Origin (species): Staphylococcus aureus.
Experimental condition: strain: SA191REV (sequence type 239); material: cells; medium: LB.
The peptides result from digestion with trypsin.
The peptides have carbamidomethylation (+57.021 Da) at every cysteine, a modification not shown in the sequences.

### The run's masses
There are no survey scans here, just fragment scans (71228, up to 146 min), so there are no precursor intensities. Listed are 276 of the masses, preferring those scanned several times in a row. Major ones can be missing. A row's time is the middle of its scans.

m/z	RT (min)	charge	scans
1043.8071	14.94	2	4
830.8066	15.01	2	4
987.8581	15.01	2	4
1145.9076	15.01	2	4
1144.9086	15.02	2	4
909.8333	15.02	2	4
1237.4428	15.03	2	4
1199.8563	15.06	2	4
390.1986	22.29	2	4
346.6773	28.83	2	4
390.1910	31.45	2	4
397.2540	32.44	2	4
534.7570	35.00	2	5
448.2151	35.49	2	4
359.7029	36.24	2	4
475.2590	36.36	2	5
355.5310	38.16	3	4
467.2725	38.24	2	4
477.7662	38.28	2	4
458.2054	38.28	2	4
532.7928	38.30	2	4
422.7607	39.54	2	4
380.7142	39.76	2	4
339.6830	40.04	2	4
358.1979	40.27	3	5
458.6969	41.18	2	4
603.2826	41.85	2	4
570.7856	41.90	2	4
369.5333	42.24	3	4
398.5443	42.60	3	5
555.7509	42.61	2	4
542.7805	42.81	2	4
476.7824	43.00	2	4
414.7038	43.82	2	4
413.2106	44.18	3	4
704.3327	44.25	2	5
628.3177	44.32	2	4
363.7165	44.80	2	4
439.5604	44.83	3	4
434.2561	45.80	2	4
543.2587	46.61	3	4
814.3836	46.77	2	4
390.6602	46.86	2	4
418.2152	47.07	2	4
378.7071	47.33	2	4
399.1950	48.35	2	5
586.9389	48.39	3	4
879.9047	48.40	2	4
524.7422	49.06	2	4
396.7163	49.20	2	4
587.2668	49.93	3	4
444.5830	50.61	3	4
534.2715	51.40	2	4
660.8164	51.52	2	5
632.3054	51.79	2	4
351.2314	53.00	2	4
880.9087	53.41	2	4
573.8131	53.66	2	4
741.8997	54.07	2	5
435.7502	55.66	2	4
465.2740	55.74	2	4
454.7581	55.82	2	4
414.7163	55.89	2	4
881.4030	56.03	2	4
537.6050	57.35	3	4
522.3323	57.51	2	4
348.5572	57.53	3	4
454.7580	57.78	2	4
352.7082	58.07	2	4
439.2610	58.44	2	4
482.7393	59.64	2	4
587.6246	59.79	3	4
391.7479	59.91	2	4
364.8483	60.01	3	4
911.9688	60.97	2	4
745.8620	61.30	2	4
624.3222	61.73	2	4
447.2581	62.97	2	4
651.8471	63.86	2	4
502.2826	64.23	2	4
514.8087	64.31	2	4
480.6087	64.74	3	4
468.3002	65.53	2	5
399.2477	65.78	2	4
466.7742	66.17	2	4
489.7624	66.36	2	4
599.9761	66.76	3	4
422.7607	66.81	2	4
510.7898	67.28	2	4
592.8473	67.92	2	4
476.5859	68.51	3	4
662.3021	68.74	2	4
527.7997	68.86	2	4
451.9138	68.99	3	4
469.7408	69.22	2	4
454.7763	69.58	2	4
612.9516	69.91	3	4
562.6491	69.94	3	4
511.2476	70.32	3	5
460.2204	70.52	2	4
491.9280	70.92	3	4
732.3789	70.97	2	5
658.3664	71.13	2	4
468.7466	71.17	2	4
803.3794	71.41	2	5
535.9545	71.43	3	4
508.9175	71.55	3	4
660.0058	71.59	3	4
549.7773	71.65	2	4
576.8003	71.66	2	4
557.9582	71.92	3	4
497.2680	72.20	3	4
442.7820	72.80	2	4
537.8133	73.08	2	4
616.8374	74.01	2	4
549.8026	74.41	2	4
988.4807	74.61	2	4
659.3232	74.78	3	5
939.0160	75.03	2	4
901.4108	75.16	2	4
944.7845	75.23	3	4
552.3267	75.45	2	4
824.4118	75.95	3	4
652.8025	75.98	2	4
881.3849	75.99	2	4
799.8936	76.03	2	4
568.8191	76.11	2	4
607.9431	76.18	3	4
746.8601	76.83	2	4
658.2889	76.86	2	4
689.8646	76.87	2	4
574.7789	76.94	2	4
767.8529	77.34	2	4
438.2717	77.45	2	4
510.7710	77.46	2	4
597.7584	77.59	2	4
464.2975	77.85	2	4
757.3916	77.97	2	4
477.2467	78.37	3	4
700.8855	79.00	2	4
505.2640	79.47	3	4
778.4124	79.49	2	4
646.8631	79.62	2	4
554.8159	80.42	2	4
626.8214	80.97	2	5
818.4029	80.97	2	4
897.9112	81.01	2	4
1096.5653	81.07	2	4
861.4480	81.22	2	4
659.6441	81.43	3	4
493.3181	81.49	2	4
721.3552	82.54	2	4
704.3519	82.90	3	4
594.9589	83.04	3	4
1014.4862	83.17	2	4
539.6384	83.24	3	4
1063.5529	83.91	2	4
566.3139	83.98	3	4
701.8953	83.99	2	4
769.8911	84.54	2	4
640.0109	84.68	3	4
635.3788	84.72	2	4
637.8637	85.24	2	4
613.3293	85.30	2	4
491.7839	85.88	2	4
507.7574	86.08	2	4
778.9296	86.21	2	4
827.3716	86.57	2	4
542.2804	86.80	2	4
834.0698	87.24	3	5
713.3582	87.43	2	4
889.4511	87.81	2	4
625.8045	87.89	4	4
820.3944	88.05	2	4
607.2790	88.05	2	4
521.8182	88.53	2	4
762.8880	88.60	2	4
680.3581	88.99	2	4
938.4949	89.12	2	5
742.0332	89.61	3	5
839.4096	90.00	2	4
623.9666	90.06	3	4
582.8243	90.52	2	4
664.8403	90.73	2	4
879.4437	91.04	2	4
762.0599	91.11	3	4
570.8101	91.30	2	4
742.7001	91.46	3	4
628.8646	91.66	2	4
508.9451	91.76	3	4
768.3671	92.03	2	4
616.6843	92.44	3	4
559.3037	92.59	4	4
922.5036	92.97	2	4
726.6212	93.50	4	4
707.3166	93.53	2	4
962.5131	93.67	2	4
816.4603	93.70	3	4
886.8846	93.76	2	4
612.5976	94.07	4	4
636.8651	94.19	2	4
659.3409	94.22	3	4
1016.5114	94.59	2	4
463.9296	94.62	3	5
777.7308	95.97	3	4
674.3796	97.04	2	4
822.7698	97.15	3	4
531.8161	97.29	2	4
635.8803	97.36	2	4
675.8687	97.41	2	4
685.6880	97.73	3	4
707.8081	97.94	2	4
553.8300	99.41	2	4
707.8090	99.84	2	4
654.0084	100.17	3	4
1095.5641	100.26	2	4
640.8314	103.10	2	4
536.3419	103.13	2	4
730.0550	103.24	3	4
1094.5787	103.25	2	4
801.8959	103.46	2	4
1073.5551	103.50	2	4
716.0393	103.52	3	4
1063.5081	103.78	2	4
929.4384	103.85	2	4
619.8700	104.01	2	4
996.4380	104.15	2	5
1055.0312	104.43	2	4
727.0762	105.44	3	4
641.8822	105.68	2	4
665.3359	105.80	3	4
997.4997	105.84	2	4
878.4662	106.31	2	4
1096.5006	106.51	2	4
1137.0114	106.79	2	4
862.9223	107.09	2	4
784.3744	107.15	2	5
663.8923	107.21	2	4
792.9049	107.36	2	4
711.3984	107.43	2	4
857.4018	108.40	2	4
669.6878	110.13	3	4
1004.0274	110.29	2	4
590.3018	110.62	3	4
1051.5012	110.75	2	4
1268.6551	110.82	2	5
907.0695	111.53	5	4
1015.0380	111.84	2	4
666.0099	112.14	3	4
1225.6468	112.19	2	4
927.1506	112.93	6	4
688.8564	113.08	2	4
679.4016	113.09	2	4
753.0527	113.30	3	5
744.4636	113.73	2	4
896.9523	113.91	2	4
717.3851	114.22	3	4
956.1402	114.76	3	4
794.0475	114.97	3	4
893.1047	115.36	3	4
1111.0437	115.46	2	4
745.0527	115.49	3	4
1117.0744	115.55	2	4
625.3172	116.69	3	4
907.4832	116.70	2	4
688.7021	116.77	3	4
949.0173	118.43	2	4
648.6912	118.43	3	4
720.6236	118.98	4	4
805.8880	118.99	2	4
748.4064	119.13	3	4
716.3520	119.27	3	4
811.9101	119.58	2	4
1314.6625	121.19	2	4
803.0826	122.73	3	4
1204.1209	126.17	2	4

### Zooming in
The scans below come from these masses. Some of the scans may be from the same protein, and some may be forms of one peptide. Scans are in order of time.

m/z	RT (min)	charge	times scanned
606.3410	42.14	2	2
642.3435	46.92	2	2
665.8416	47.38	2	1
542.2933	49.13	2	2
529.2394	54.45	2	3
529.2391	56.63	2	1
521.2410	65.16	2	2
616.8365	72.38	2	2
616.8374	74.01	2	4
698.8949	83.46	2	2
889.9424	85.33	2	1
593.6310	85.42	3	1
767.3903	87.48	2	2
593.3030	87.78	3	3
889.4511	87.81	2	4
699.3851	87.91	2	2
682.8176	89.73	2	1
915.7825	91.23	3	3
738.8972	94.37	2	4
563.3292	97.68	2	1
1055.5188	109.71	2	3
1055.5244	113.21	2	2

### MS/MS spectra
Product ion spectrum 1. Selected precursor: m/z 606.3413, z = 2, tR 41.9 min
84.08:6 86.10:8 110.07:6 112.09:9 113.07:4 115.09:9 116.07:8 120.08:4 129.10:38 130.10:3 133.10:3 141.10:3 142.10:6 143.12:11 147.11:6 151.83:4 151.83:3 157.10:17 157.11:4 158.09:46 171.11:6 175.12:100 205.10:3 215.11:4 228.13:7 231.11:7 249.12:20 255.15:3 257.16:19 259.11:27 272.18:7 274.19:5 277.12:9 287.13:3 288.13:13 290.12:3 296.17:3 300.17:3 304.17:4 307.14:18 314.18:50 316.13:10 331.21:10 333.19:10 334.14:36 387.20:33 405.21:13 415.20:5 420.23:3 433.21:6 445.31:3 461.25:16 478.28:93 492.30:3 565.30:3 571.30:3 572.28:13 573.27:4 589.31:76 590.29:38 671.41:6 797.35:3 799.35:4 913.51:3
Labelled peaks:
m/z 147.11: y1 +K
m/z 445.31: y4 +IGK
m/z 671.41: y6 +PE
m/z 913.51: y9 +GAN
m/z 171.11: b2 +GL
m/z 228.13: b3 +G
m/z 129.10: y1-H2O
m/z 143.12: a2
m/z 84.08: immonium K-NH3
m/z 86.10: immonium L/I
Peptide call: GLGAGANPEIGKK
Conf.: probable
Not ruled out: none in contention
From: Cell division protein FtsZ (ftsZ, P0A031)

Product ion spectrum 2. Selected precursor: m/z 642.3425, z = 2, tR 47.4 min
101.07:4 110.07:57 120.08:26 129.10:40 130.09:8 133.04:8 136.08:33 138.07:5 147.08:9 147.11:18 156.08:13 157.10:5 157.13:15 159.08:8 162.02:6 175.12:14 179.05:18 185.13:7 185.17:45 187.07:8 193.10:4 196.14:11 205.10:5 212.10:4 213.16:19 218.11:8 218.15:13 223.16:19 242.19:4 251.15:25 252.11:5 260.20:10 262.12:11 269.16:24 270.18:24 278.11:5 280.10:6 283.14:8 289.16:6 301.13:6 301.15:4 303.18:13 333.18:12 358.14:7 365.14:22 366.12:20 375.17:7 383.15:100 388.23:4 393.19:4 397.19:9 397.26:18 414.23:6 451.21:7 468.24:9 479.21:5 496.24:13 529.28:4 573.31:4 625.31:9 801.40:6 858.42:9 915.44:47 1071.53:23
Labelled peaks:
m/z 175.12: y1 +R
m/z 289.16: y2 +N
m/z 388.23: y3 +V
m/z 573.31: y5 +NA
m/z 801.40: y8 +GGN
m/z 858.42: y9 +G
m/z 915.44: y10 +G
m/z 1071.53: y12 +GV
m/z 213.16: b2 +VI
m/z 270.18: b3 +G
m/z 185.17: a2
m/z 242.19: a3
Peptide call: VIGVGGGGNNAVNR
Conf.: confident
Not ruled out: none in contention
From: Cell division protein FtsZ (ftsZ, P0A031)

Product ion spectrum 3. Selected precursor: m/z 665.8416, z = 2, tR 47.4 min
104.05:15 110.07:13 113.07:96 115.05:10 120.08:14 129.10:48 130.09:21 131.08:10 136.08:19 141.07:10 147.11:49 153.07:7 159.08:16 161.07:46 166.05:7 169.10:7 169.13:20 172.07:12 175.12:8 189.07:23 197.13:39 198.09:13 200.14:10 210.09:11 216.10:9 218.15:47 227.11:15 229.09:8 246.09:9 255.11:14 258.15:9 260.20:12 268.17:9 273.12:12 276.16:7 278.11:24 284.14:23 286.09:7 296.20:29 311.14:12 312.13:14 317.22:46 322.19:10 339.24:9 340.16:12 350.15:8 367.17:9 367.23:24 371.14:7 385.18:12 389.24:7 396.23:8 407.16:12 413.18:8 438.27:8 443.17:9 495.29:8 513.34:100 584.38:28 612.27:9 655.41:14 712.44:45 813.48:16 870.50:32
Labelled peaks:
m/z 147.11: y1 +K
m/z 218.15: y2 +A
m/z 317.22: y3 +V
m/z 513.34: y5 +PV
m/z 584.38: y6 +A
m/z 655.41: y7 +A
m/z 712.44: y8 +G
m/z 813.48: y9 +T
m/z 870.50: y10 +G
m/z 189.07: b2 +GM
m/z 246.09: b3 +G
m/z 129.10: y1-H2O
m/z 130.09: y1-NH3
m/z 200.14: y2-H2O
m/z 443.17: b6-H2O
m/z 161.07: a2
m/z 115.05: int(GG)
m/z 131.08: int(GT-CO)
m/z 141.07: int(GT-H2O)
m/z 159.08: int(GT)
m/z 169.10: int(AP)
m/z 169.13: int(PV-CO)
m/z 172.07: int(GGG)
m/z 197.13: int(PV)
m/z 198.09: int(GGT-H2O)
m/z 216.10: int(GGT)
m/z 268.17: int(APV)
m/z 273.12: int(GGGT)
m/z 296.20: int(PVV)
m/z 367.23: int(APVV)
m/z 104.05: immonium M
Peptide call: GMGGGTGTGAAPVVAK
Conf.: confident
Not ruled out: none in contention
From: Cell division protein FtsZ (ftsZ, P0A031)

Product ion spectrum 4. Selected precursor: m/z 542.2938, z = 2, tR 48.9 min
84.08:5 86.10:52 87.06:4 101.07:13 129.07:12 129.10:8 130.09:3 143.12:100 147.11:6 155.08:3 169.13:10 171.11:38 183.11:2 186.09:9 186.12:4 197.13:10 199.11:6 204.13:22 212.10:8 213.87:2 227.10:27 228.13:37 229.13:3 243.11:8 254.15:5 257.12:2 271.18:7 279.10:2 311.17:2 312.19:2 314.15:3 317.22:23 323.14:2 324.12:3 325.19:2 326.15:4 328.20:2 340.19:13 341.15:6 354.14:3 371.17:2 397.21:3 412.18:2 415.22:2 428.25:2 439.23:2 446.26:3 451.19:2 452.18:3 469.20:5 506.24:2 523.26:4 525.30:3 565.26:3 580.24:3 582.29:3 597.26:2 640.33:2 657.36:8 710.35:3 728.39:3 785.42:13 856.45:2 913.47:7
Compared with scan 1, this peptide measures about 128.10 Da lighter. Recurring here: scan 1's b2, b3 and y1. Moved by the same mass: scan 1's y4 to 317.22 (y3 here), y9 to 785.42 (y8 here).
Labelled peaks:
m/z 147.11: y1 +K
m/z 204.13: y2 +G
m/z 317.22: y3 +I
m/z 446.26: y4 +E
m/z 657.36: y6 +NP
m/z 728.39: y7 +A
m/z 785.42: y8 +G
m/z 856.45: y9 +A
m/z 913.47: y10 +G
m/z 171.11: b2 +GL
m/z 228.13: b3 +G
m/z 129.10: y1-H2O
m/z 130.09: y1-NH3
m/z 186.12: y2-H2O
m/z 428.25: y4-H2O
m/z 525.30: y5-H2O
m/z 640.33: y6-NH3
m/z 523.26: b7-H2O
m/z 143.12: a2
m/z 101.07: int(GA-CO)
m/z 129.07: int(GA)
m/z 186.09: int(AN)
m/z 199.11: int(PE-CO)
m/z 212.10: int(NP)
m/z 227.10: int(PE)
m/z 243.11: int(GAN)
m/z 257.12: int(GAGA)
m/z 314.15: int(AGAN)
m/z 323.14: int(NPE-H2O)
m/z 340.19: int(PEI)
m/z 341.15: int(NPE)
m/z 397.21: int(PEIG)
m/z 412.18: int(ANPE)
m/z 84.08: immonium K-NH3
m/z 86.10: immonium L/I
m/z 87.06: immonium N
Peptide call: GLGAGANPEIGK
Conf.: confident
Not ruled out: none in contention
From: Cell division protein FtsZ (ftsZ, P0A031)

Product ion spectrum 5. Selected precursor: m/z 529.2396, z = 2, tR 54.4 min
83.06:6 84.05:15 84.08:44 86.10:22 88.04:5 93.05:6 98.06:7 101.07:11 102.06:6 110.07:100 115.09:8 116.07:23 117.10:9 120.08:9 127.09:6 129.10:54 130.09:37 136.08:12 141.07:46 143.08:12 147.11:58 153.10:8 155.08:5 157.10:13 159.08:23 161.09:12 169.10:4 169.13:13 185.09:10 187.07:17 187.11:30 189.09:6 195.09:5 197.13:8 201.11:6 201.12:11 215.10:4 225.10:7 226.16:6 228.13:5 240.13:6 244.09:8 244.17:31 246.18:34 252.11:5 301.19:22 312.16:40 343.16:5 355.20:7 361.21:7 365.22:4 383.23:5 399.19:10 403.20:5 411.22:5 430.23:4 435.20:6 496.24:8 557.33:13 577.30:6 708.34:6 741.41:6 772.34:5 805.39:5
Labelled peaks:
m/z 147.11: y1 +K
m/z 365.22: y3 +AF
m/z 772.34: y6 +MM[+15.9949]E
m/z 435.20: y7(2+) +P
m/z 189.09: b2 +ST
m/z 129.10: y1-H2O
m/z 130.09: y1-NH3
m/z 577.30: y5-CH4SO
m/z 708.34: y6-CH4SO
m/z 805.39: y7-CH4SO
m/z 403.20: y7-CH4SO(2+)
m/z 161.09: a2
m/z 84.05: immonium E-H2O
m/z 84.08: immonium K-NH3
m/z 102.06: immonium E
m/z 120.08: immonium F
Peptide call: STPMM[+15.9949]EAFK
Conf.: possible
Not ruled out: STPM[+15.9949]MEAFK, possible
Same sequence; the site is what is uncertain.
From: Cell division protein FtsZ (ftsZ, P0A031)

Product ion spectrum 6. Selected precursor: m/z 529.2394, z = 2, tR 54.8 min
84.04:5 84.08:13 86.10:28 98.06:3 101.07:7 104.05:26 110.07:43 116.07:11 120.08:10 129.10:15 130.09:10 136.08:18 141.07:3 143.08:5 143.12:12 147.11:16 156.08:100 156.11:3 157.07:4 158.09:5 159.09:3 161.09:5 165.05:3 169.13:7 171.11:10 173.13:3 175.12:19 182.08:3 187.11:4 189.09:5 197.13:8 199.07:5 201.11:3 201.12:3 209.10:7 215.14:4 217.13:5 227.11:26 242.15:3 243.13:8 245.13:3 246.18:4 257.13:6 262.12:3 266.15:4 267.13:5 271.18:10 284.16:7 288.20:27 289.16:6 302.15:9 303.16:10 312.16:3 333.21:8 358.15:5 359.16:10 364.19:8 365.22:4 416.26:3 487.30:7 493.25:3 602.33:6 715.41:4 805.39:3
Labelled peaks:
m/z 147.11: y1 +K
m/z 365.22: y3 +AF
m/z 189.09: b2 +ST
m/z 129.10: y1-H2O
m/z 130.09: y1-NH3
m/z 805.39: y7-CH4SO
m/z 161.09: a2
m/z 84.04: immonium E-H2O
m/z 84.08: immonium K-NH3
m/z 104.05: immonium M
m/z 120.08: immonium F
Peptide call: STPMM[+15.9949]EAFK
Conf.: possible
Not ruled out: STPM[+15.9949]MEAFK, unlikely
Same sequence; the site is what is uncertain.
From: Cell division protein FtsZ (ftsZ, P0A031)

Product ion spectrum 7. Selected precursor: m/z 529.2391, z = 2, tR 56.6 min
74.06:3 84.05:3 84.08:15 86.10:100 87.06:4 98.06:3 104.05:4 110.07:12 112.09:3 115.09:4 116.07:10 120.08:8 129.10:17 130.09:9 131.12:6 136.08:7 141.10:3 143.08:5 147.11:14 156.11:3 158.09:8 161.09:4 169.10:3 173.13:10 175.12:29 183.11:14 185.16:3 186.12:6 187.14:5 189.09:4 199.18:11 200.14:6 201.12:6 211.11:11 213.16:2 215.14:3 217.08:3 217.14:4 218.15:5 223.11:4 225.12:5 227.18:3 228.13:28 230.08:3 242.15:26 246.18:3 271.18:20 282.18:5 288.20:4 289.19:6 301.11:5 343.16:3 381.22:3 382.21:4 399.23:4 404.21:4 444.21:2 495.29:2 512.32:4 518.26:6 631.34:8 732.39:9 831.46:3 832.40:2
Labelled peaks:
m/z 147.11: y1 +K
m/z 189.09: b2 +ST
m/z 129.10: y1-H2O
m/z 130.09: y1-NH3
m/z 161.09: a2
m/z 74.06: immonium T
m/z 84.05: immonium E-H2O
m/z 84.08: immonium K-NH3
m/z 104.05: immonium M
m/z 120.08: immonium F
Peptide call: STPMM[+15.9949]EAFK
Conf.: possible
Not ruled out: STPM[+15.9949]MEAFK, unlikely
Same sequence; the site is what is uncertain.
From: Cell division protein FtsZ (ftsZ, P0A031)

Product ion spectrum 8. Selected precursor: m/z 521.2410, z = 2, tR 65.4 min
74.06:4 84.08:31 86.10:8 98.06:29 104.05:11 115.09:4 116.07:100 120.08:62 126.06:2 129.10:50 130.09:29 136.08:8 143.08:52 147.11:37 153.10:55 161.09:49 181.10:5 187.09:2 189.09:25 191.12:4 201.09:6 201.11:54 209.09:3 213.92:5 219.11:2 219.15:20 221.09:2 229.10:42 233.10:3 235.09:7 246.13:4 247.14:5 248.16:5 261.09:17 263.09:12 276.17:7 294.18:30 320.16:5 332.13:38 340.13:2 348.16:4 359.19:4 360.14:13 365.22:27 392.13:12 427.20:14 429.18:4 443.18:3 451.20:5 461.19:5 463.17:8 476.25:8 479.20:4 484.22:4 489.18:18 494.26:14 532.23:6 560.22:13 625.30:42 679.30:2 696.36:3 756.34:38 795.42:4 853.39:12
Labelled peaks:
m/z 147.11: y1 +K
m/z 294.18: y2 +F
m/z 365.22: y3 +A
m/z 494.26: y4 +E
m/z 625.30: y5 +M
m/z 756.34: y6 +M
m/z 853.39: y7 +P
m/z 427.20: y7(2+)
m/z 189.09: b2 +ST
m/z 129.10: y1-H2O
m/z 130.09: y1-NH3
m/z 276.17: y2-H2O
m/z 476.25: y4-H2O
m/z 161.09: a2
m/z 332.13: int(MEA)
m/z 348.16: int(EAF)
m/z 360.14: int(PMM)
m/z 392.13: int(MME)
m/z 461.19: int(TPMM)
m/z 463.17: int(MMEA)
m/z 479.20: int(MEAF)
m/z 489.18: int(PMME)
m/z 560.22: int(PMMEA)
m/z 74.06: immonium T
m/z 84.08: immonium K-NH3
m/z 104.05: immonium M
m/z 120.08: immonium F
Peptide call: STPMMEAFK
Conf.: confident
Not ruled out: none in contention
From: Cell division protein FtsZ (ftsZ, P0A031)

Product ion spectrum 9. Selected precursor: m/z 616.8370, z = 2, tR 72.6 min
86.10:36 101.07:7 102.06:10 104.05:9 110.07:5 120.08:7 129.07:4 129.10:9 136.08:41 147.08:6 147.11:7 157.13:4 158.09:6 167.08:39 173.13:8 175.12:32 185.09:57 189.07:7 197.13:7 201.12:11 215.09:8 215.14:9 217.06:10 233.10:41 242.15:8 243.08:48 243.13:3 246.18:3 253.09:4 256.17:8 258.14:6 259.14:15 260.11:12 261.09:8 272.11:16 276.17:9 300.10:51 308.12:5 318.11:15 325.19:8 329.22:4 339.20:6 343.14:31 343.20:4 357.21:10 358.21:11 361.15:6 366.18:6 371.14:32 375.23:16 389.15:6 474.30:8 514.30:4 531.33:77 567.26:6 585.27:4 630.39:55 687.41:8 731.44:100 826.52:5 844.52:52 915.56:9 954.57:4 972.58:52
Labelled peaks:
m/z 175.12: y1 +R
m/z 276.17: y2 +T
m/z 375.23: y3 +V
m/z 474.30: y4 +V
m/z 531.33: y5 +G
m/z 630.39: y6 +V
m/z 731.44: y7 +T
m/z 844.52: y8 +L
m/z 915.56: y9 +A
m/z 972.58: y10 +G
m/z 261.09: b2 +EM
m/z 318.11: b3 +G
m/z 389.15: b4 +A
m/z 158.09: y1-NH3
m/z 259.14: y2-NH3
m/z 358.21: y3-NH3
m/z 514.30: y5-NH3
m/z 826.52: y8-H2O
m/z 954.57: y10-H2O
m/z 243.08: b2-H2O
m/z 300.10: b3-H2O
m/z 371.14: b4-H2O
m/z 585.27: b6-H2O
m/z 102.06: a1
m/z 233.10: a2
m/z 361.15: a4
m/z 101.07: int(GA-CO)
m/z 129.07: int(GA)
m/z 173.13: int(TV-CO)
m/z 189.07: int(MG)
m/z 197.13: int(LT-H2O)
m/z 201.12: int(TV)
m/z 215.14: int(LT)
m/z 242.15: int(GAL)
m/z 256.17: int(VGV)
m/z 258.14: int(TVG)
m/z 260.11: int(MGA)
m/z 343.20: int(GALT)
m/z 357.21: int(TVGV)
m/z 86.10: immonium L/I
m/z 104.05: immonium M
Peptide call: EMGALTVGVVTR
Conf.: confident
Not ruled out: none in contention
From: Cell division protein FtsZ (ftsZ, P0A031)

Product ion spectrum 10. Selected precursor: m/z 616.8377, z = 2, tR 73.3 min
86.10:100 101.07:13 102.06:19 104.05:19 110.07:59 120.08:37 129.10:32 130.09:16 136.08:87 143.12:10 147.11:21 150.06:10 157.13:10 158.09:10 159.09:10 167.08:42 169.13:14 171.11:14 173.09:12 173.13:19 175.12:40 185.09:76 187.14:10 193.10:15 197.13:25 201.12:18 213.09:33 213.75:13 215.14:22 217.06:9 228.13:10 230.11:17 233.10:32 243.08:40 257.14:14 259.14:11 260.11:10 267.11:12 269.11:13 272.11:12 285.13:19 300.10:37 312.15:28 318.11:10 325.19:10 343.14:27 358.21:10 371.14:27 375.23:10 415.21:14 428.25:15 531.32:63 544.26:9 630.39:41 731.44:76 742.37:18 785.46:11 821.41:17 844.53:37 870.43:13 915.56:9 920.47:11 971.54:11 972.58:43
The same precursor as scan 9. The peaks in common include scan 9's y1, y3, y5, y6, y7, y8, y9 and y10.
Labelled peaks:
m/z 175.12: y1 +R
m/z 375.23: y3 +VT
m/z 531.32: y5 +GV
m/z 630.39: y6 +V
m/z 731.44: y7 +T
m/z 844.53: y8 +L
m/z 915.56: y9 +A
m/z 972.58: y10 +G
m/z 318.11: b3 +EMG
m/z 158.09: y1-NH3
m/z 259.14: y2-NH3
m/z 358.21: y3-NH3
m/z 243.08: b2-H2O
m/z 300.10: b3-H2O
m/z 371.14: b4-H2O
m/z 102.06: a1
m/z 233.10: a2
m/z 173.13: int(TV-CO)
m/z 187.14: int(LT-CO)
m/z 197.13: int(LT-H2O)
m/z 201.12: int(TV)
m/z 215.14: int(LT)
m/z 260.11: int(MGA)
m/z 86.10: immonium L/I
m/z 104.05: immonium M
Peptide call: EMGALTVGVVTR
Conf.: confident
Not ruled out: none in contention
From: Cell division protein FtsZ (ftsZ, P0A031)

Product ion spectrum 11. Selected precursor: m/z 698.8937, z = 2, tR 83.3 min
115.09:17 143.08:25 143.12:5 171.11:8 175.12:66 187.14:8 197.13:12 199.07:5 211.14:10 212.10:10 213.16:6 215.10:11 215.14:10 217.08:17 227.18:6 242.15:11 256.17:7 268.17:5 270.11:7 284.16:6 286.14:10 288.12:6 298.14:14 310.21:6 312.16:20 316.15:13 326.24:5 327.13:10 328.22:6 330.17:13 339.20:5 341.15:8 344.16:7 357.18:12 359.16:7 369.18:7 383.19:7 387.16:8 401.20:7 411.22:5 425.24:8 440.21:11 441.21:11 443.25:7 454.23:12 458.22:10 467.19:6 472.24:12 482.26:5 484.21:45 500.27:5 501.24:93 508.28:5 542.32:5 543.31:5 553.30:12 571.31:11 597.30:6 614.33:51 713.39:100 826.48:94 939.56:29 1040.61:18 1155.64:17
Labelled peaks:
m/z 175.12: y1 +R
m/z 501.24: y4 +PND
m/z 614.33: y5 +I
m/z 713.39: y6 +V
m/z 826.48: y7 +I
m/z 939.56: y8 +L
m/z 1040.61: y9 +T
m/z 1155.64: y10 +D
m/z 143.08: b2 +AA
m/z 242.15: b3 +V
m/z 357.18: b4 +D
m/z 458.22: b5 +T
m/z 571.31: b6 +L
m/z 387.16: y3-NH3
m/z 484.21: y4-NH3
m/z 597.30: y5-NH3
m/z 440.21: b5-H2O
m/z 553.30: b6-H2O
m/z 115.09: a2
m/z 543.31: a6
m/z 143.12: int(AV-CO)
m/z 171.11: int(AV)
m/z 187.14: int(TL-CO)
m/z 197.13: int(TL-H2O)
m/z 199.07: int(DT-H2O)
m/z 211.14: int(IP)
m/z 212.10: int(PN)
m/z 213.16: int(IV)
m/z 215.10: int(VD)
m/z 215.14: int(TL)
m/z 217.08: int(DT)
m/z 227.18: int(LI)
m/z 286.14: int(AVD)
m/z 298.14: int(VDT-H2O)
m/z 310.21: int(VIP)
m/z 312.16: int(DTL-H2O)
m/z 316.15: int(VDT)
m/z 326.24: int(LIV)
m/z 327.13: int(PND)
m/z 328.22: int(TLI)
m/z 330.17: int(DTL)
m/z 443.25: int(DTLI)
Peptide call: AAVDTLIVIPNDR
Conf.: confident
Not ruled out: none in contention
From: Cell division protein FtsZ (ftsZ, P0A031)

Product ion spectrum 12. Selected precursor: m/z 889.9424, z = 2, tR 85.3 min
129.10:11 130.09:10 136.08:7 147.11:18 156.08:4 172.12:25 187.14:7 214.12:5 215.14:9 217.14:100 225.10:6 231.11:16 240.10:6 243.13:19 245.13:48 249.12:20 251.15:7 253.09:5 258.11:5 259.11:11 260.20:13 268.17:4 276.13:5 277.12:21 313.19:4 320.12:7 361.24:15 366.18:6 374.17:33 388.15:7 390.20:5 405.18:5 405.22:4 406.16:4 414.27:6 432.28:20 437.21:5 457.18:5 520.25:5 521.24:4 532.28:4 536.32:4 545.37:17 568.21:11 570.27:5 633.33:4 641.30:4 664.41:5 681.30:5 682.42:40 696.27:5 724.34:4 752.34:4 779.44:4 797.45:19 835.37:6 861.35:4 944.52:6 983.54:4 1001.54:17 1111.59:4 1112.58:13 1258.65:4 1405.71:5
Labelled peaks:
m/z 147.11: y1 +K
m/z 260.20: y2 +L
m/z 361.24: y3 +T
m/z 432.28: y4 +A
m/z 545.37: y5 +L
m/z 682.42: y6 +H
m/z 797.45: y7 +N[+0.9840]
m/z 944.52: y8 +F
m/z 1001.54: y9 +G
m/z 1258.65: y11 +EQ
m/z 1405.71: y12 +F
m/z 245.13: b2 +ML
m/z 374.17: b3 +E
m/z 521.24: b4 +F
m/z 835.37: b7 +EQG
m/z 129.10: y1-H2O
m/z 130.09: y1-NH3
m/z 414.27: y4-H2O
m/z 664.41: y6-H2O
m/z 779.44: y7-H2O
m/z 983.54: y9-H2O
m/z 1111.59: y10-H2O
m/z 1112.58: y10-NH3
m/z 217.14: a2
m/z 187.14: int(TL-CO)
m/z 215.14: int(TL)
m/z 225.10: int(N[+0.9840]H-CO)
m/z 240.10: int(EQ-H2O)
m/z 243.13: int(LE)
m/z 249.12: int(EF-CO)
m/z 251.15: int(HL)
m/z 253.09: int(N[+0.9840]H)
m/z 258.11: int(EQ)
m/z 259.11: int(EF-H2O)
m/z 277.12: int(EF)
m/z 320.12: int(GFN[+0.9840])
m/z 366.18: int(N[+0.9840]HL)
m/z 388.15: int(EFE-H2O)
m/z 390.20: int(LEF)
m/z 405.18: int(FEQ)
m/z 406.16: int(EFE)
m/z 437.21: int(N[+0.9840]HLA)
m/z 457.18: int(GFN[+0.9840]H)
Peptide call: MLEFEQGFN[+0.9840]HLATLK
Conf.: confident
Not ruled out: none in contention
From: Cell division protein FtsZ (ftsZ, P0A031)

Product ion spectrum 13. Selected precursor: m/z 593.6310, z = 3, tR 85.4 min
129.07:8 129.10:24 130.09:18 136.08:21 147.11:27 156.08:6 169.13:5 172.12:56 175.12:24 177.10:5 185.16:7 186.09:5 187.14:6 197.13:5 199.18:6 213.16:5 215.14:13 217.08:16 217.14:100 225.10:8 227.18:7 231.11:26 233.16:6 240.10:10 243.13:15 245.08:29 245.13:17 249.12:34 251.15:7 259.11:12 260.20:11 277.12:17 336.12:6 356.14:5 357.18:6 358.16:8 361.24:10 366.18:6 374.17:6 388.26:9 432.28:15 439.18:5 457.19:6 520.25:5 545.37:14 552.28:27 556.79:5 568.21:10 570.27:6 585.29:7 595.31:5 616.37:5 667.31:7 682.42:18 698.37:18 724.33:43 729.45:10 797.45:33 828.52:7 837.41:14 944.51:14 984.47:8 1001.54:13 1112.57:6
The same neutral mass as scan 12, at another charge and at about the same time. Recurring here: that scan's y2, y3, y4, y5, y6, y7, y8 and y9.
Labelled peaks:
m/z 147.11: y1 +K
m/z 260.20: y2 +L
m/z 361.24: y3 +T
m/z 432.28: y4 +A
m/z 545.37: y5 +L
m/z 682.42: y6 +H
m/z 797.45: y7 +N[+0.9840]
m/z 944.51: y8 +F
m/z 1001.54: y9 +G
m/z 245.13: b2 +ML
m/z 374.17: b3 +E
m/z 129.10: y1-H2O
m/z 130.09: y1-NH3
m/z 1112.57: y10-NH3
m/z 556.79: y10-NH3(2+)
m/z 217.14: a2
m/z 366.18: int(N[+0.9840]HL)
Peptide call: MLEFEQGFN[+0.9840]HLATLK
Conf.: confident
Not ruled out: none in contention
From: Cell division protein FtsZ (ftsZ, P0A031)

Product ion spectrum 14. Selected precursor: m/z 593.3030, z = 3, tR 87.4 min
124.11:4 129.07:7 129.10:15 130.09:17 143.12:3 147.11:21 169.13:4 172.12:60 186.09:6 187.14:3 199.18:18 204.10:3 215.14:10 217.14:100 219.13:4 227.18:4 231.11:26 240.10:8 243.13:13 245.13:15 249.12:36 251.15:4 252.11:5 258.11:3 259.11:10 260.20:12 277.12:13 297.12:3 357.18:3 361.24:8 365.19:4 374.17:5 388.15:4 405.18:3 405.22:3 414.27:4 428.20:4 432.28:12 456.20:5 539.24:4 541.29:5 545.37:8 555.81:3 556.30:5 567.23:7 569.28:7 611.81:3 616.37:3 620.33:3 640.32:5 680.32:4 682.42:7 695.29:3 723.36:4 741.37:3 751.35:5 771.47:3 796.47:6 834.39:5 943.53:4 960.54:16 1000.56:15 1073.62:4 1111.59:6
Against scan 12, the neutral mass is about 0.98 Da lighter. Shared peaks include scan 12's b2, b3, y1, y2, y3, y4, y5 and y6. Moved by the same mass: that scan's y7 to 796.47, y8 to 943.53, y9 to 1000.56.
Labelled peaks:
m/z 147.11: y1 +K
m/z 260.20: y2 +L
m/z 361.24: y3 +T
m/z 432.28: y4 +A
m/z 545.37: y5 +L
m/z 682.42: y6 +H
m/z 796.47: y7 +N
m/z 943.53: y8 +F
m/z 1000.56: y9 +G
m/z 245.13: b2 +ML
m/z 374.17: b3 +E
m/z 129.10: y1-H2O
m/z 130.09: y1-NH3
m/z 414.27: y4-H2O
m/z 1111.59: y10-NH3
m/z 555.81: y10-H2O(2+)
m/z 556.30: y10-NH3(2+)
m/z 620.33: y11-H2O(2+)
m/z 217.14: a2
m/z 187.14: int(TL-CO)
m/z 215.14: int(TL)
m/z 240.10: int(EQ-H2O)
m/z 243.13: int(LE)
m/z 249.12: int(EF-CO)
m/z 251.15: int(HL)
m/z 252.11: int(NH)
m/z 258.11: int(EQ)
m/z 259.11: int(EF-H2O)
m/z 277.12: int(EF)
m/z 365.19: int(NHL)
m/z 405.18: int(FEQ)
m/z 456.20: int(GFNH)
Peptide call: MLEFEQGFNHLATLK
Conf.: confident
Not ruled out: none in contention
From: Cell division protein FtsZ (ftsZ, P0A031)

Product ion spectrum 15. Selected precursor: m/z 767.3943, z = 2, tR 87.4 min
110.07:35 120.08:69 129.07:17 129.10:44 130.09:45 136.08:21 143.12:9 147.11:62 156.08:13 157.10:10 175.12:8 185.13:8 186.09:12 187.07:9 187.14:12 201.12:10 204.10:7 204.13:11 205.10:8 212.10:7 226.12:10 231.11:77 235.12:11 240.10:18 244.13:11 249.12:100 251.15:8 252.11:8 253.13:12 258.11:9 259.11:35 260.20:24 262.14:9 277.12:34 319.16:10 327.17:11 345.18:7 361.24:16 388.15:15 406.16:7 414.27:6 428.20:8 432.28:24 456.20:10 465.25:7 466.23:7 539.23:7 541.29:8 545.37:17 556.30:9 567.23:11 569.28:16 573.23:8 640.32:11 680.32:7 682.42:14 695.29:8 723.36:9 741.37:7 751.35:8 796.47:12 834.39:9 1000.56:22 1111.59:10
Compared with scan 14, the neutral mass is about 244.11 Da lighter. Recurring here: that scan's y1, y2, y3, y4, y5, y6, y7 and y9.
Labelled peaks:
m/z 147.11: y1 +K
m/z 260.20: y2 +L
m/z 361.24: y3 +T
m/z 432.28: y4 +A
m/z 545.37: y5 +L
m/z 682.42: y6 +H
m/z 796.47: y7 +N
m/z 1000.56: y9 +GF
m/z 277.12: b2 +EF
m/z 406.16: b3 +E
m/z 129.10: y1-H2O
m/z 130.09: y1-NH3
m/z 414.27: y4-H2O
m/z 1111.59: y10-NH3
m/z 556.30: y10-NH3(2+)
m/z 259.11: b2-H2O
m/z 388.15: b3-H2O
m/z 573.23: b5-H2O
m/z 249.12: a2
m/z 185.13: int(LA)
m/z 240.10: int(EQ-H2O)
m/z 251.15: int(HL)
m/z 252.11: int(NH)
m/z 258.11: int(EQ)
m/z 456.20: int(GFNH)
m/z 110.07: immonium H
m/z 120.08: immonium F
Peptide call: EFEQGFNHLATLK
Conf.: probable
Not ruled out: none in contention
From: Cell division protein FtsZ (ftsZ, P0A031)

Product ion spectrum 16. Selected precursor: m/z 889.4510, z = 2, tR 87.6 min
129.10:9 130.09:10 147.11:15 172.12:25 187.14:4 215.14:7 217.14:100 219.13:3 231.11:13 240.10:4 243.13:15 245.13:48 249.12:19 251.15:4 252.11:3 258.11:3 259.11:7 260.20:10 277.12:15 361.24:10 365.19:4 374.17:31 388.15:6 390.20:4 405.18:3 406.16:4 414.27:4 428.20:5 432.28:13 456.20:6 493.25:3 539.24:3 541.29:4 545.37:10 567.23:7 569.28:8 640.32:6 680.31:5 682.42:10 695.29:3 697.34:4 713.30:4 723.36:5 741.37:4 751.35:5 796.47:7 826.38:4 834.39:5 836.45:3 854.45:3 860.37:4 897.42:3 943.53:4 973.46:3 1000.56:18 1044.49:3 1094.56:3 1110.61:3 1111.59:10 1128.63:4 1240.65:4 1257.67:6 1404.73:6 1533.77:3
The same neutral mass as scan 14, at another charge and at about the same time. Shared peaks include that scan's y2, y3, y4, y5, y6, y7, y8 and y9.
Labelled peaks:
m/z 147.11: y1 +K
m/z 260.20: y2 +L
m/z 361.24: y3 +T
m/z 432.28: y4 +A
m/z 545.37: y5 +L
m/z 682.42: y6 +H
m/z 796.47: y7 +N
m/z 943.53: y8 +F
m/z 1000.56: y9 +G
m/z 1257.67: y11 +EQ
m/z 1404.73: y12 +F
m/z 1533.77: y13 +E
m/z 245.13: b2 +ML
m/z 374.17: b3 +E
m/z 129.10: y1-H2O
m/z 130.09: y1-NH3
m/z 414.27: y4-H2O
m/z 1110.61: y10-H2O
m/z 1111.59: y10-NH3
m/z 217.14: a2
m/z 187.14: int(TL-CO)
m/z 215.14: int(TL)
m/z 240.10: int(EQ-H2O)
m/z 243.13: int(LE)
m/z 249.12: int(EF-CO)
m/z 251.15: int(HL)
m/z 252.11: int(NH)
m/z 258.11: int(EQ)
m/z 259.11: int(EF-H2O)
m/z 277.12: int(EF)
m/z 365.19: int(NHL)
m/z 388.15: int(EFE-H2O)
m/z 390.20: int(LEF)
m/z 405.18: int(FEQ)
m/z 406.16: int(EFE)
m/z 456.20: int(GFNH)
Peptide call: MLEFEQGFNHLATLK
Conf.: confident
Not ruled out: none in contention
From: Cell division protein FtsZ (ftsZ, P0A031)

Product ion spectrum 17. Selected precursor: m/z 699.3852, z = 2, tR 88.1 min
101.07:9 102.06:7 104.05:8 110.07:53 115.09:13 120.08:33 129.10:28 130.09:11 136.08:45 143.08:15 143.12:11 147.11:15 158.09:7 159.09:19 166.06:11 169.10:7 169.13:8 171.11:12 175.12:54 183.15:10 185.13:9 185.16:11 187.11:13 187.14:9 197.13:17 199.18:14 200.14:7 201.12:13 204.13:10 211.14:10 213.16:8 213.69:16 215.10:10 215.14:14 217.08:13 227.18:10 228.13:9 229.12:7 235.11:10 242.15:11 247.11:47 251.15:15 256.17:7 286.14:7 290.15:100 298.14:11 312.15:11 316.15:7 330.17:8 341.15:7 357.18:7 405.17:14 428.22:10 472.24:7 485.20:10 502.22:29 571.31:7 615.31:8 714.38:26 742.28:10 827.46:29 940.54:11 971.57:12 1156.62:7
Relative to scan 11, the neutral mass is about 0.98 Da heavier. Shared peaks include scan 11's b2, b3, b4, b6 and y1. Shifted by that mass: scan 11's y4 to 502.22, y5 to 615.31, y6 to 714.38, y7 to 827.46, y8 to 940.54.
Labelled peaks:
m/z 175.12: y1 +R
m/z 290.15: y2 +D
m/z 405.17: y3 +N[+0.9840]
m/z 502.22: y4 +P
m/z 615.31: y5 +I
m/z 714.38: y6 +V
m/z 827.46: y7 +I
m/z 940.54: y8 +L
m/z 1156.62: y10 +DT
m/z 143.08: b2 +AA
m/z 242.15: b3 +V
m/z 357.18: b4 +D
m/z 571.31: b6 +TL
m/z 158.09: y1-NH3
m/z 485.20: y4-NH3
m/z 115.09: a2
m/z 286.14: int(AVD)
m/z 298.14: int(VDT-H2O)
m/z 312.15: int(DTL-H2O)
m/z 316.15: int(VDT)
m/z 330.17: int(DTL)
Peptide call: AAVDTLIVIPN[+0.9840]DR
Conf.: confident
Not ruled out: none in contention
From: Cell division protein FtsZ (ftsZ, P0A031)

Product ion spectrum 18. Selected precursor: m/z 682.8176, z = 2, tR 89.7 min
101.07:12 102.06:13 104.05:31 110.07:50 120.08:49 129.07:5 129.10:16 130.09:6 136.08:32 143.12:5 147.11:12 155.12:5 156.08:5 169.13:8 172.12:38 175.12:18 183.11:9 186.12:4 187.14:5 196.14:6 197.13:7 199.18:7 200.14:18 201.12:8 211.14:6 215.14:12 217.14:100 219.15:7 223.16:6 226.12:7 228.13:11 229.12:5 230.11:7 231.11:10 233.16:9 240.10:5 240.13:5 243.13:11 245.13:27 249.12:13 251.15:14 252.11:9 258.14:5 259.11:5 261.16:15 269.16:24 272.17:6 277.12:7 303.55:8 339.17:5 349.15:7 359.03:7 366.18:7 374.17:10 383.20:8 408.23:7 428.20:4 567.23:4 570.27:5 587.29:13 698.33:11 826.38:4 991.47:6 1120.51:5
Relative to scan 14, this peptide measures about 413.27 Da lighter. Shared peaks include scan 14's b2 and b3. Shifted by that mass: scan 14's y6 to 269.16 (y2 here), y7 to 383.20 (y3 here), y9 to 587.29 (y5 here).
Labelled peaks:
m/z 269.16: y2 +HL
m/z 383.20: y3 +N
m/z 587.29: y5 +GF
m/z 991.47: y8 +FEQ
m/z 1120.51: y9 +E
m/z 245.13: b2 +ML
m/z 374.17: b3 +E
m/z 251.15: y2-H2O
m/z 366.18: y3-NH3
m/z 570.27: y5-NH3
m/z 698.33: y6-NH3
m/z 826.38: y7-H2O
m/z 217.14: a2
m/z 215.14: int(LE-CO)
m/z 243.13: int(LE)
m/z 249.12: int(EF-CO)
m/z 252.11: int(NH)
m/z 259.11: int(EF-H2O)
m/z 277.12: int(EF)
m/z 101.07: immonium Q
m/z 102.06: immonium E
m/z 104.05: immonium M
m/z 110.07: immonium H
m/z 120.08: immonium F
Peptide call: MLEFEQGFNHL
Conf.: confident
Not ruled out: none in contention
From: Cell division protein FtsZ (ftsZ, P0A031)

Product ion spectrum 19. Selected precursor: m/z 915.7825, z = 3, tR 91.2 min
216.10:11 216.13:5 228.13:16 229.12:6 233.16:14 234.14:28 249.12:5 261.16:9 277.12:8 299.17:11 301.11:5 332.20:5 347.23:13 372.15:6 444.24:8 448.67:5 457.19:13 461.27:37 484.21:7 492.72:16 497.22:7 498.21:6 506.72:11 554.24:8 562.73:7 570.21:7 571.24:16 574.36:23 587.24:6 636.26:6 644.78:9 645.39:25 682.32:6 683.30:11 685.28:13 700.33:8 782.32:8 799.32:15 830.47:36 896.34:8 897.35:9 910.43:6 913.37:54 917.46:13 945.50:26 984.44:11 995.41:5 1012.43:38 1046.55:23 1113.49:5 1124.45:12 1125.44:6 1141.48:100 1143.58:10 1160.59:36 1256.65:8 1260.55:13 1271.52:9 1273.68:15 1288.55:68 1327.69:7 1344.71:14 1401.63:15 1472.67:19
Labelled peaks:
m/z 234.14: y2 +SK
m/z 347.23: y3 +L
m/z 461.27: y4 +N
m/z 574.36: y5 +L
m/z 645.39: y6 +A
m/z 830.47: y8 +GQ
m/z 945.50: y9 +D
m/z 1046.55: y10 +T
m/z 1160.59: y11 +N
m/z 1273.68: y12 +I
m/z 1344.71: y13 +A
m/z 497.22: b4
m/z 554.24: b5 +G
m/z 685.28: b6 +M
m/z 799.32: b7 +N
m/z 913.37: b8 +N
m/z 457.19: b8(2+)
m/z 1012.43: b9 +V
m/z 506.72: b9(2+)
m/z 1141.48: b10 +E
m/z 571.24: b10(2+)
m/z 1288.55: b11 +F
m/z 644.78: b11(2+)
m/z 1401.63: b12 +I
m/z 1472.67: b13 +A
m/z 216.13: y2-H2O
m/z 444.24: y4-NH3
m/z 1256.65: y12-NH3
m/z 1327.69: y13-NH3
m/z 896.34: b8-NH3
m/z 448.67: b8-NH3(2+)
m/z 995.41: b9-NH3
m/z 498.21: b9-NH3(2+)
m/z 1124.45: b10-NH3
m/z 562.73: b10-NH3(2+)
m/z 1271.52: b11-NH3
m/z 636.26: b11-NH3(2+)
m/z 984.44: a9
m/z 1113.49: a10
m/z 1260.55: a11
m/z 216.10: int(NT)
m/z 228.13: int(IN)
m/z 229.12: int(ID)
m/z 233.16: int(FI-CO)
m/z 249.12: int(EF-CO)
m/z 261.16: int(FI)
m/z 277.12: int(EF)
m/z 299.17: int(AIN)
m/z 301.11: int(DGQ)
m/z 332.20: int(FIA)
m/z 372.15: int(DGQA)
m/z 897.35: b8-NH3+i
Peptide call: MIDHGMNNVEFIAINTDGQALNLSK
Conf.: confident
Not ruled out: none in contention
From: Cell division protein FtsZ (ftsZ, P0A031)

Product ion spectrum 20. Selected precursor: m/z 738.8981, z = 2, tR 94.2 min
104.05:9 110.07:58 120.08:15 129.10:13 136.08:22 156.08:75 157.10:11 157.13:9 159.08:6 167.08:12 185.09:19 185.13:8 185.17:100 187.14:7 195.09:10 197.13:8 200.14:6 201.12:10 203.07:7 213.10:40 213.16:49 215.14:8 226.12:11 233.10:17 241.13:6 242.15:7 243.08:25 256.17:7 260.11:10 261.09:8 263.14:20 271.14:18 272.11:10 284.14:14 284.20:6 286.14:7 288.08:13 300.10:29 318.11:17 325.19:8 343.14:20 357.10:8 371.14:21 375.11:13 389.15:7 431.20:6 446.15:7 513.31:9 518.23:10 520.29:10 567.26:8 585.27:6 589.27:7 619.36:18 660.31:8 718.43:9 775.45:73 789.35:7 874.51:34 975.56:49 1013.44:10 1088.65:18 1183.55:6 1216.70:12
Relative to scan 10, this peptide measures about 244.12 Da heavier. Recurring here: scan 10's b3. Shifted by that mass: scan 10's y3 to 619.36 (y5 here), y5 to 775.45 (y7 here), y6 to 874.51 (y8 here), y7 to 975.56 (y9 here), y8 to 1088.65 (y10 here).
Labelled peaks:
m/z 263.14: y2 +PF
m/z 520.29: y4 +TR
m/z 619.36: y5 +V
m/z 718.43: y6 +V
m/z 775.45: y7 +G
m/z 874.51: y8 +V
m/z 975.56: y9 +T
m/z 1088.65: y10 +L
m/z 1216.70: y12 +GA
m/z 261.09: b2 +EM
m/z 318.11: b3 +G
m/z 389.15: b4 +A
m/z 243.08: b2-H2O
m/z 300.10: b3-H2O
m/z 371.14: b4-H2O
m/z 585.27: b6-H2O
m/z 233.10: a2
m/z 242.15: int(GAL)
m/z 256.17: int(VGV)
m/z 260.11: int(MGA)
m/z 104.05: immonium M
m/z 120.08: immonium F
Peptide call: EMGALTVGVVTRPF
Conf.: confident
Not ruled out: none in contention
From: Cell division protein FtsZ (ftsZ, P0A031)

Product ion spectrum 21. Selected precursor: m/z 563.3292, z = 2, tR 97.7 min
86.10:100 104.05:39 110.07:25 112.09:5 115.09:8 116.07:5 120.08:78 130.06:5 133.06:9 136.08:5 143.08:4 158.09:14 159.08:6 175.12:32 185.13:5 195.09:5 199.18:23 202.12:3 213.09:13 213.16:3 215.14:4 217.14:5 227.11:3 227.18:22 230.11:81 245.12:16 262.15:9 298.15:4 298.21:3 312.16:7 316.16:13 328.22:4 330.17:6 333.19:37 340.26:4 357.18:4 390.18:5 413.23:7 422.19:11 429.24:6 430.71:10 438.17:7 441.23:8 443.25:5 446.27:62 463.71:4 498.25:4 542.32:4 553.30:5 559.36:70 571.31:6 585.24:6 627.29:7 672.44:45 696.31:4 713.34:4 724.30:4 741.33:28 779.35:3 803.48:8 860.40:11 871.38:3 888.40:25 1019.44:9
Relative to scan 11, this peptide measures about 271.13 Da lighter. Recurring here: scan 11's b2, b4 and b6. Moved by the same mass: that scan's y4 to 230.11 (y2 here).
Labelled peaks:
m/z 133.06: y1 +N
m/z 230.11: y2 +P
m/z 143.08: b2 +AA
m/z 357.18: b4 +VD
m/z 571.31: b6 +TL
m/z 213.09: y2-NH3
m/z 553.30: b6-H2O
m/z 115.09: a2
m/z 312.16: int(DTL-H2O)
m/z 328.22: int(TLI)
m/z 330.17: int(DTL)
m/z 443.25: int(DTLI)
m/z 86.10: immonium L/I
Peptide call: AAVDTLIVIPN
Conf.: confident
Not ruled out: none in contention
From: Cell division protein FtsZ (ftsZ, P0A031)

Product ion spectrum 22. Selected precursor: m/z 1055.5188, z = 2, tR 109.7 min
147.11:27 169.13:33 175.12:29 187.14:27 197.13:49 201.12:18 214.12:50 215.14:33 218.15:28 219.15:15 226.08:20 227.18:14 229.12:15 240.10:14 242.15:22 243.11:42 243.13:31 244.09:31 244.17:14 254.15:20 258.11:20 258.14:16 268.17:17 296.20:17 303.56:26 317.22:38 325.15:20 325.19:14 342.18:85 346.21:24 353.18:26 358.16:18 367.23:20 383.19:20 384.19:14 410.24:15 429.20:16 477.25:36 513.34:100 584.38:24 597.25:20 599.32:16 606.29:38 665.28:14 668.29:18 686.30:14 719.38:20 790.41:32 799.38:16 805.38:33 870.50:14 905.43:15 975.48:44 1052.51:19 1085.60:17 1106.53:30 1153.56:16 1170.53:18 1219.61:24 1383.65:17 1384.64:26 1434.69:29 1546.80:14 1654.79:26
Relative to scan 3, the neutral mass is about 779.35 Da heavier. Shared peaks include scan 3's y1, y2, y3, y5, y6 and y10.
Labelled peaks:
m/z 147.11: y1 +K
m/z 218.15: y2 +A
m/z 317.22: y3 +V
m/z 513.34: y5 +PV
m/z 584.38: y6 +A
m/z 870.50: y10
m/z 1085.60: y13 +GGT
m/z 201.12: y2-NH3
Peptide call: DMVFVTSGMGGGTGTGAAPVVAK
Conf.: probable
Not ruled out: none in contention
From: Cell division protein FtsZ (ftsZ, P0A031)

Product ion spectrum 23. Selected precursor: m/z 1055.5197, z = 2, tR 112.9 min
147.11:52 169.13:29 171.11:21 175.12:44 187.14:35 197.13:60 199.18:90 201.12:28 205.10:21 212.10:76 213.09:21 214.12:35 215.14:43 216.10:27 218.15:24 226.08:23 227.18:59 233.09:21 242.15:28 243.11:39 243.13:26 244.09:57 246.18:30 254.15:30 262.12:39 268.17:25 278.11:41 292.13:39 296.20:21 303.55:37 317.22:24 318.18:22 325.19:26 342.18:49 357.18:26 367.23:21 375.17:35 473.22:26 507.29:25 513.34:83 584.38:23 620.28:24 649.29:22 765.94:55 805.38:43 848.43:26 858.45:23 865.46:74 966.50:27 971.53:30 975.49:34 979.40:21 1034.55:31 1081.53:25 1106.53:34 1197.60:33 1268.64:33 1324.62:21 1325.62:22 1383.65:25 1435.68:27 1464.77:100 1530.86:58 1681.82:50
Same precursor as scan 22, but 3 min later. Recurring here: scan 22's y1, y2, y3, y5 and y6.
Labelled peaks:
m/z 147.11: y1 +K
m/z 218.15: y2 +A
m/z 317.22: y3 +V
m/z 513.34: y5 +PV
m/z 584.38: y6 +A
m/z 201.12: y2-NH3
Peptide call: DMVFVTSGMGGGTGTGAAPVVAK
Conf.: likely
Not ruled out: none in contention
From: Cell division protein FtsZ (ftsZ, P0A031), if the peptide is right

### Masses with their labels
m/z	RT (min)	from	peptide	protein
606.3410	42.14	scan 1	GLGAGANPEIGKK	ftsZ
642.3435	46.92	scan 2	VIGVGGGGNNAVNR	ftsZ
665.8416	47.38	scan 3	GMGGGTGTGAAPVVAK	ftsZ
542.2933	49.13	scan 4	GLGAGANPEIGK	ftsZ
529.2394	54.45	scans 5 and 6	STPMM[+15.9949]EAFK (site uncertain)	ftsZ
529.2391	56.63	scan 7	STPMM[+15.9949]EAFK (site uncertain)	ftsZ
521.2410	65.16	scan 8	STPMMEAFK	ftsZ
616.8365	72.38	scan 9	EMGALTVGVVTR	ftsZ
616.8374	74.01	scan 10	EMGALTVGVVTR	ftsZ
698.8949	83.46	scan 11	AAVDTLIVIPNDR	ftsZ
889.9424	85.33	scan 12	MLEFEQGFN[+0.9840]HLATLK	ftsZ
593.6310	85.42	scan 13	MLEFEQGFN[+0.9840]HLATLK	ftsZ
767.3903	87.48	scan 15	EFEQGFNHLATLK	ftsZ
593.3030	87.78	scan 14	MLEFEQGFNHLATLK	ftsZ
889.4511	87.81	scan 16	MLEFEQGFNHLATLK	ftsZ
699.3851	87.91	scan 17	AAVDTLIVIPN[+0.9840]DR	ftsZ
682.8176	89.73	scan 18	MLEFEQGFNHL	ftsZ
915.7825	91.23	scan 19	MIDHGMNNVEFIAINTDGQALNLSK	ftsZ
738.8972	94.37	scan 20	EMGALTVGVVTRPF	ftsZ
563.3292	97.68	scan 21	AAVDTLIVIPN	ftsZ
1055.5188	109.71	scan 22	DMVFVTSGMGGGTGTGAAPVVAK	ftsZ
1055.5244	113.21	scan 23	DMVFVTSGMGGGTGTGAAPVVAK (uncertain)	ftsZ, if the peptide is right

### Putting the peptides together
- Scans 1, 2, 3, 4, 5, 6, 7, 8, 9, 10, 11, 12, 13, 14, 15, 16, 17, 18, 19, 20, 21 and 22: 14 peptides of Cell division protein FtsZ (ftsZ, P0A031). These scans cover residues 1-54, 68-80, 97-119, 123-136, 156-168 and 176-184 of its 390 residues. Scan 23 may belong here too.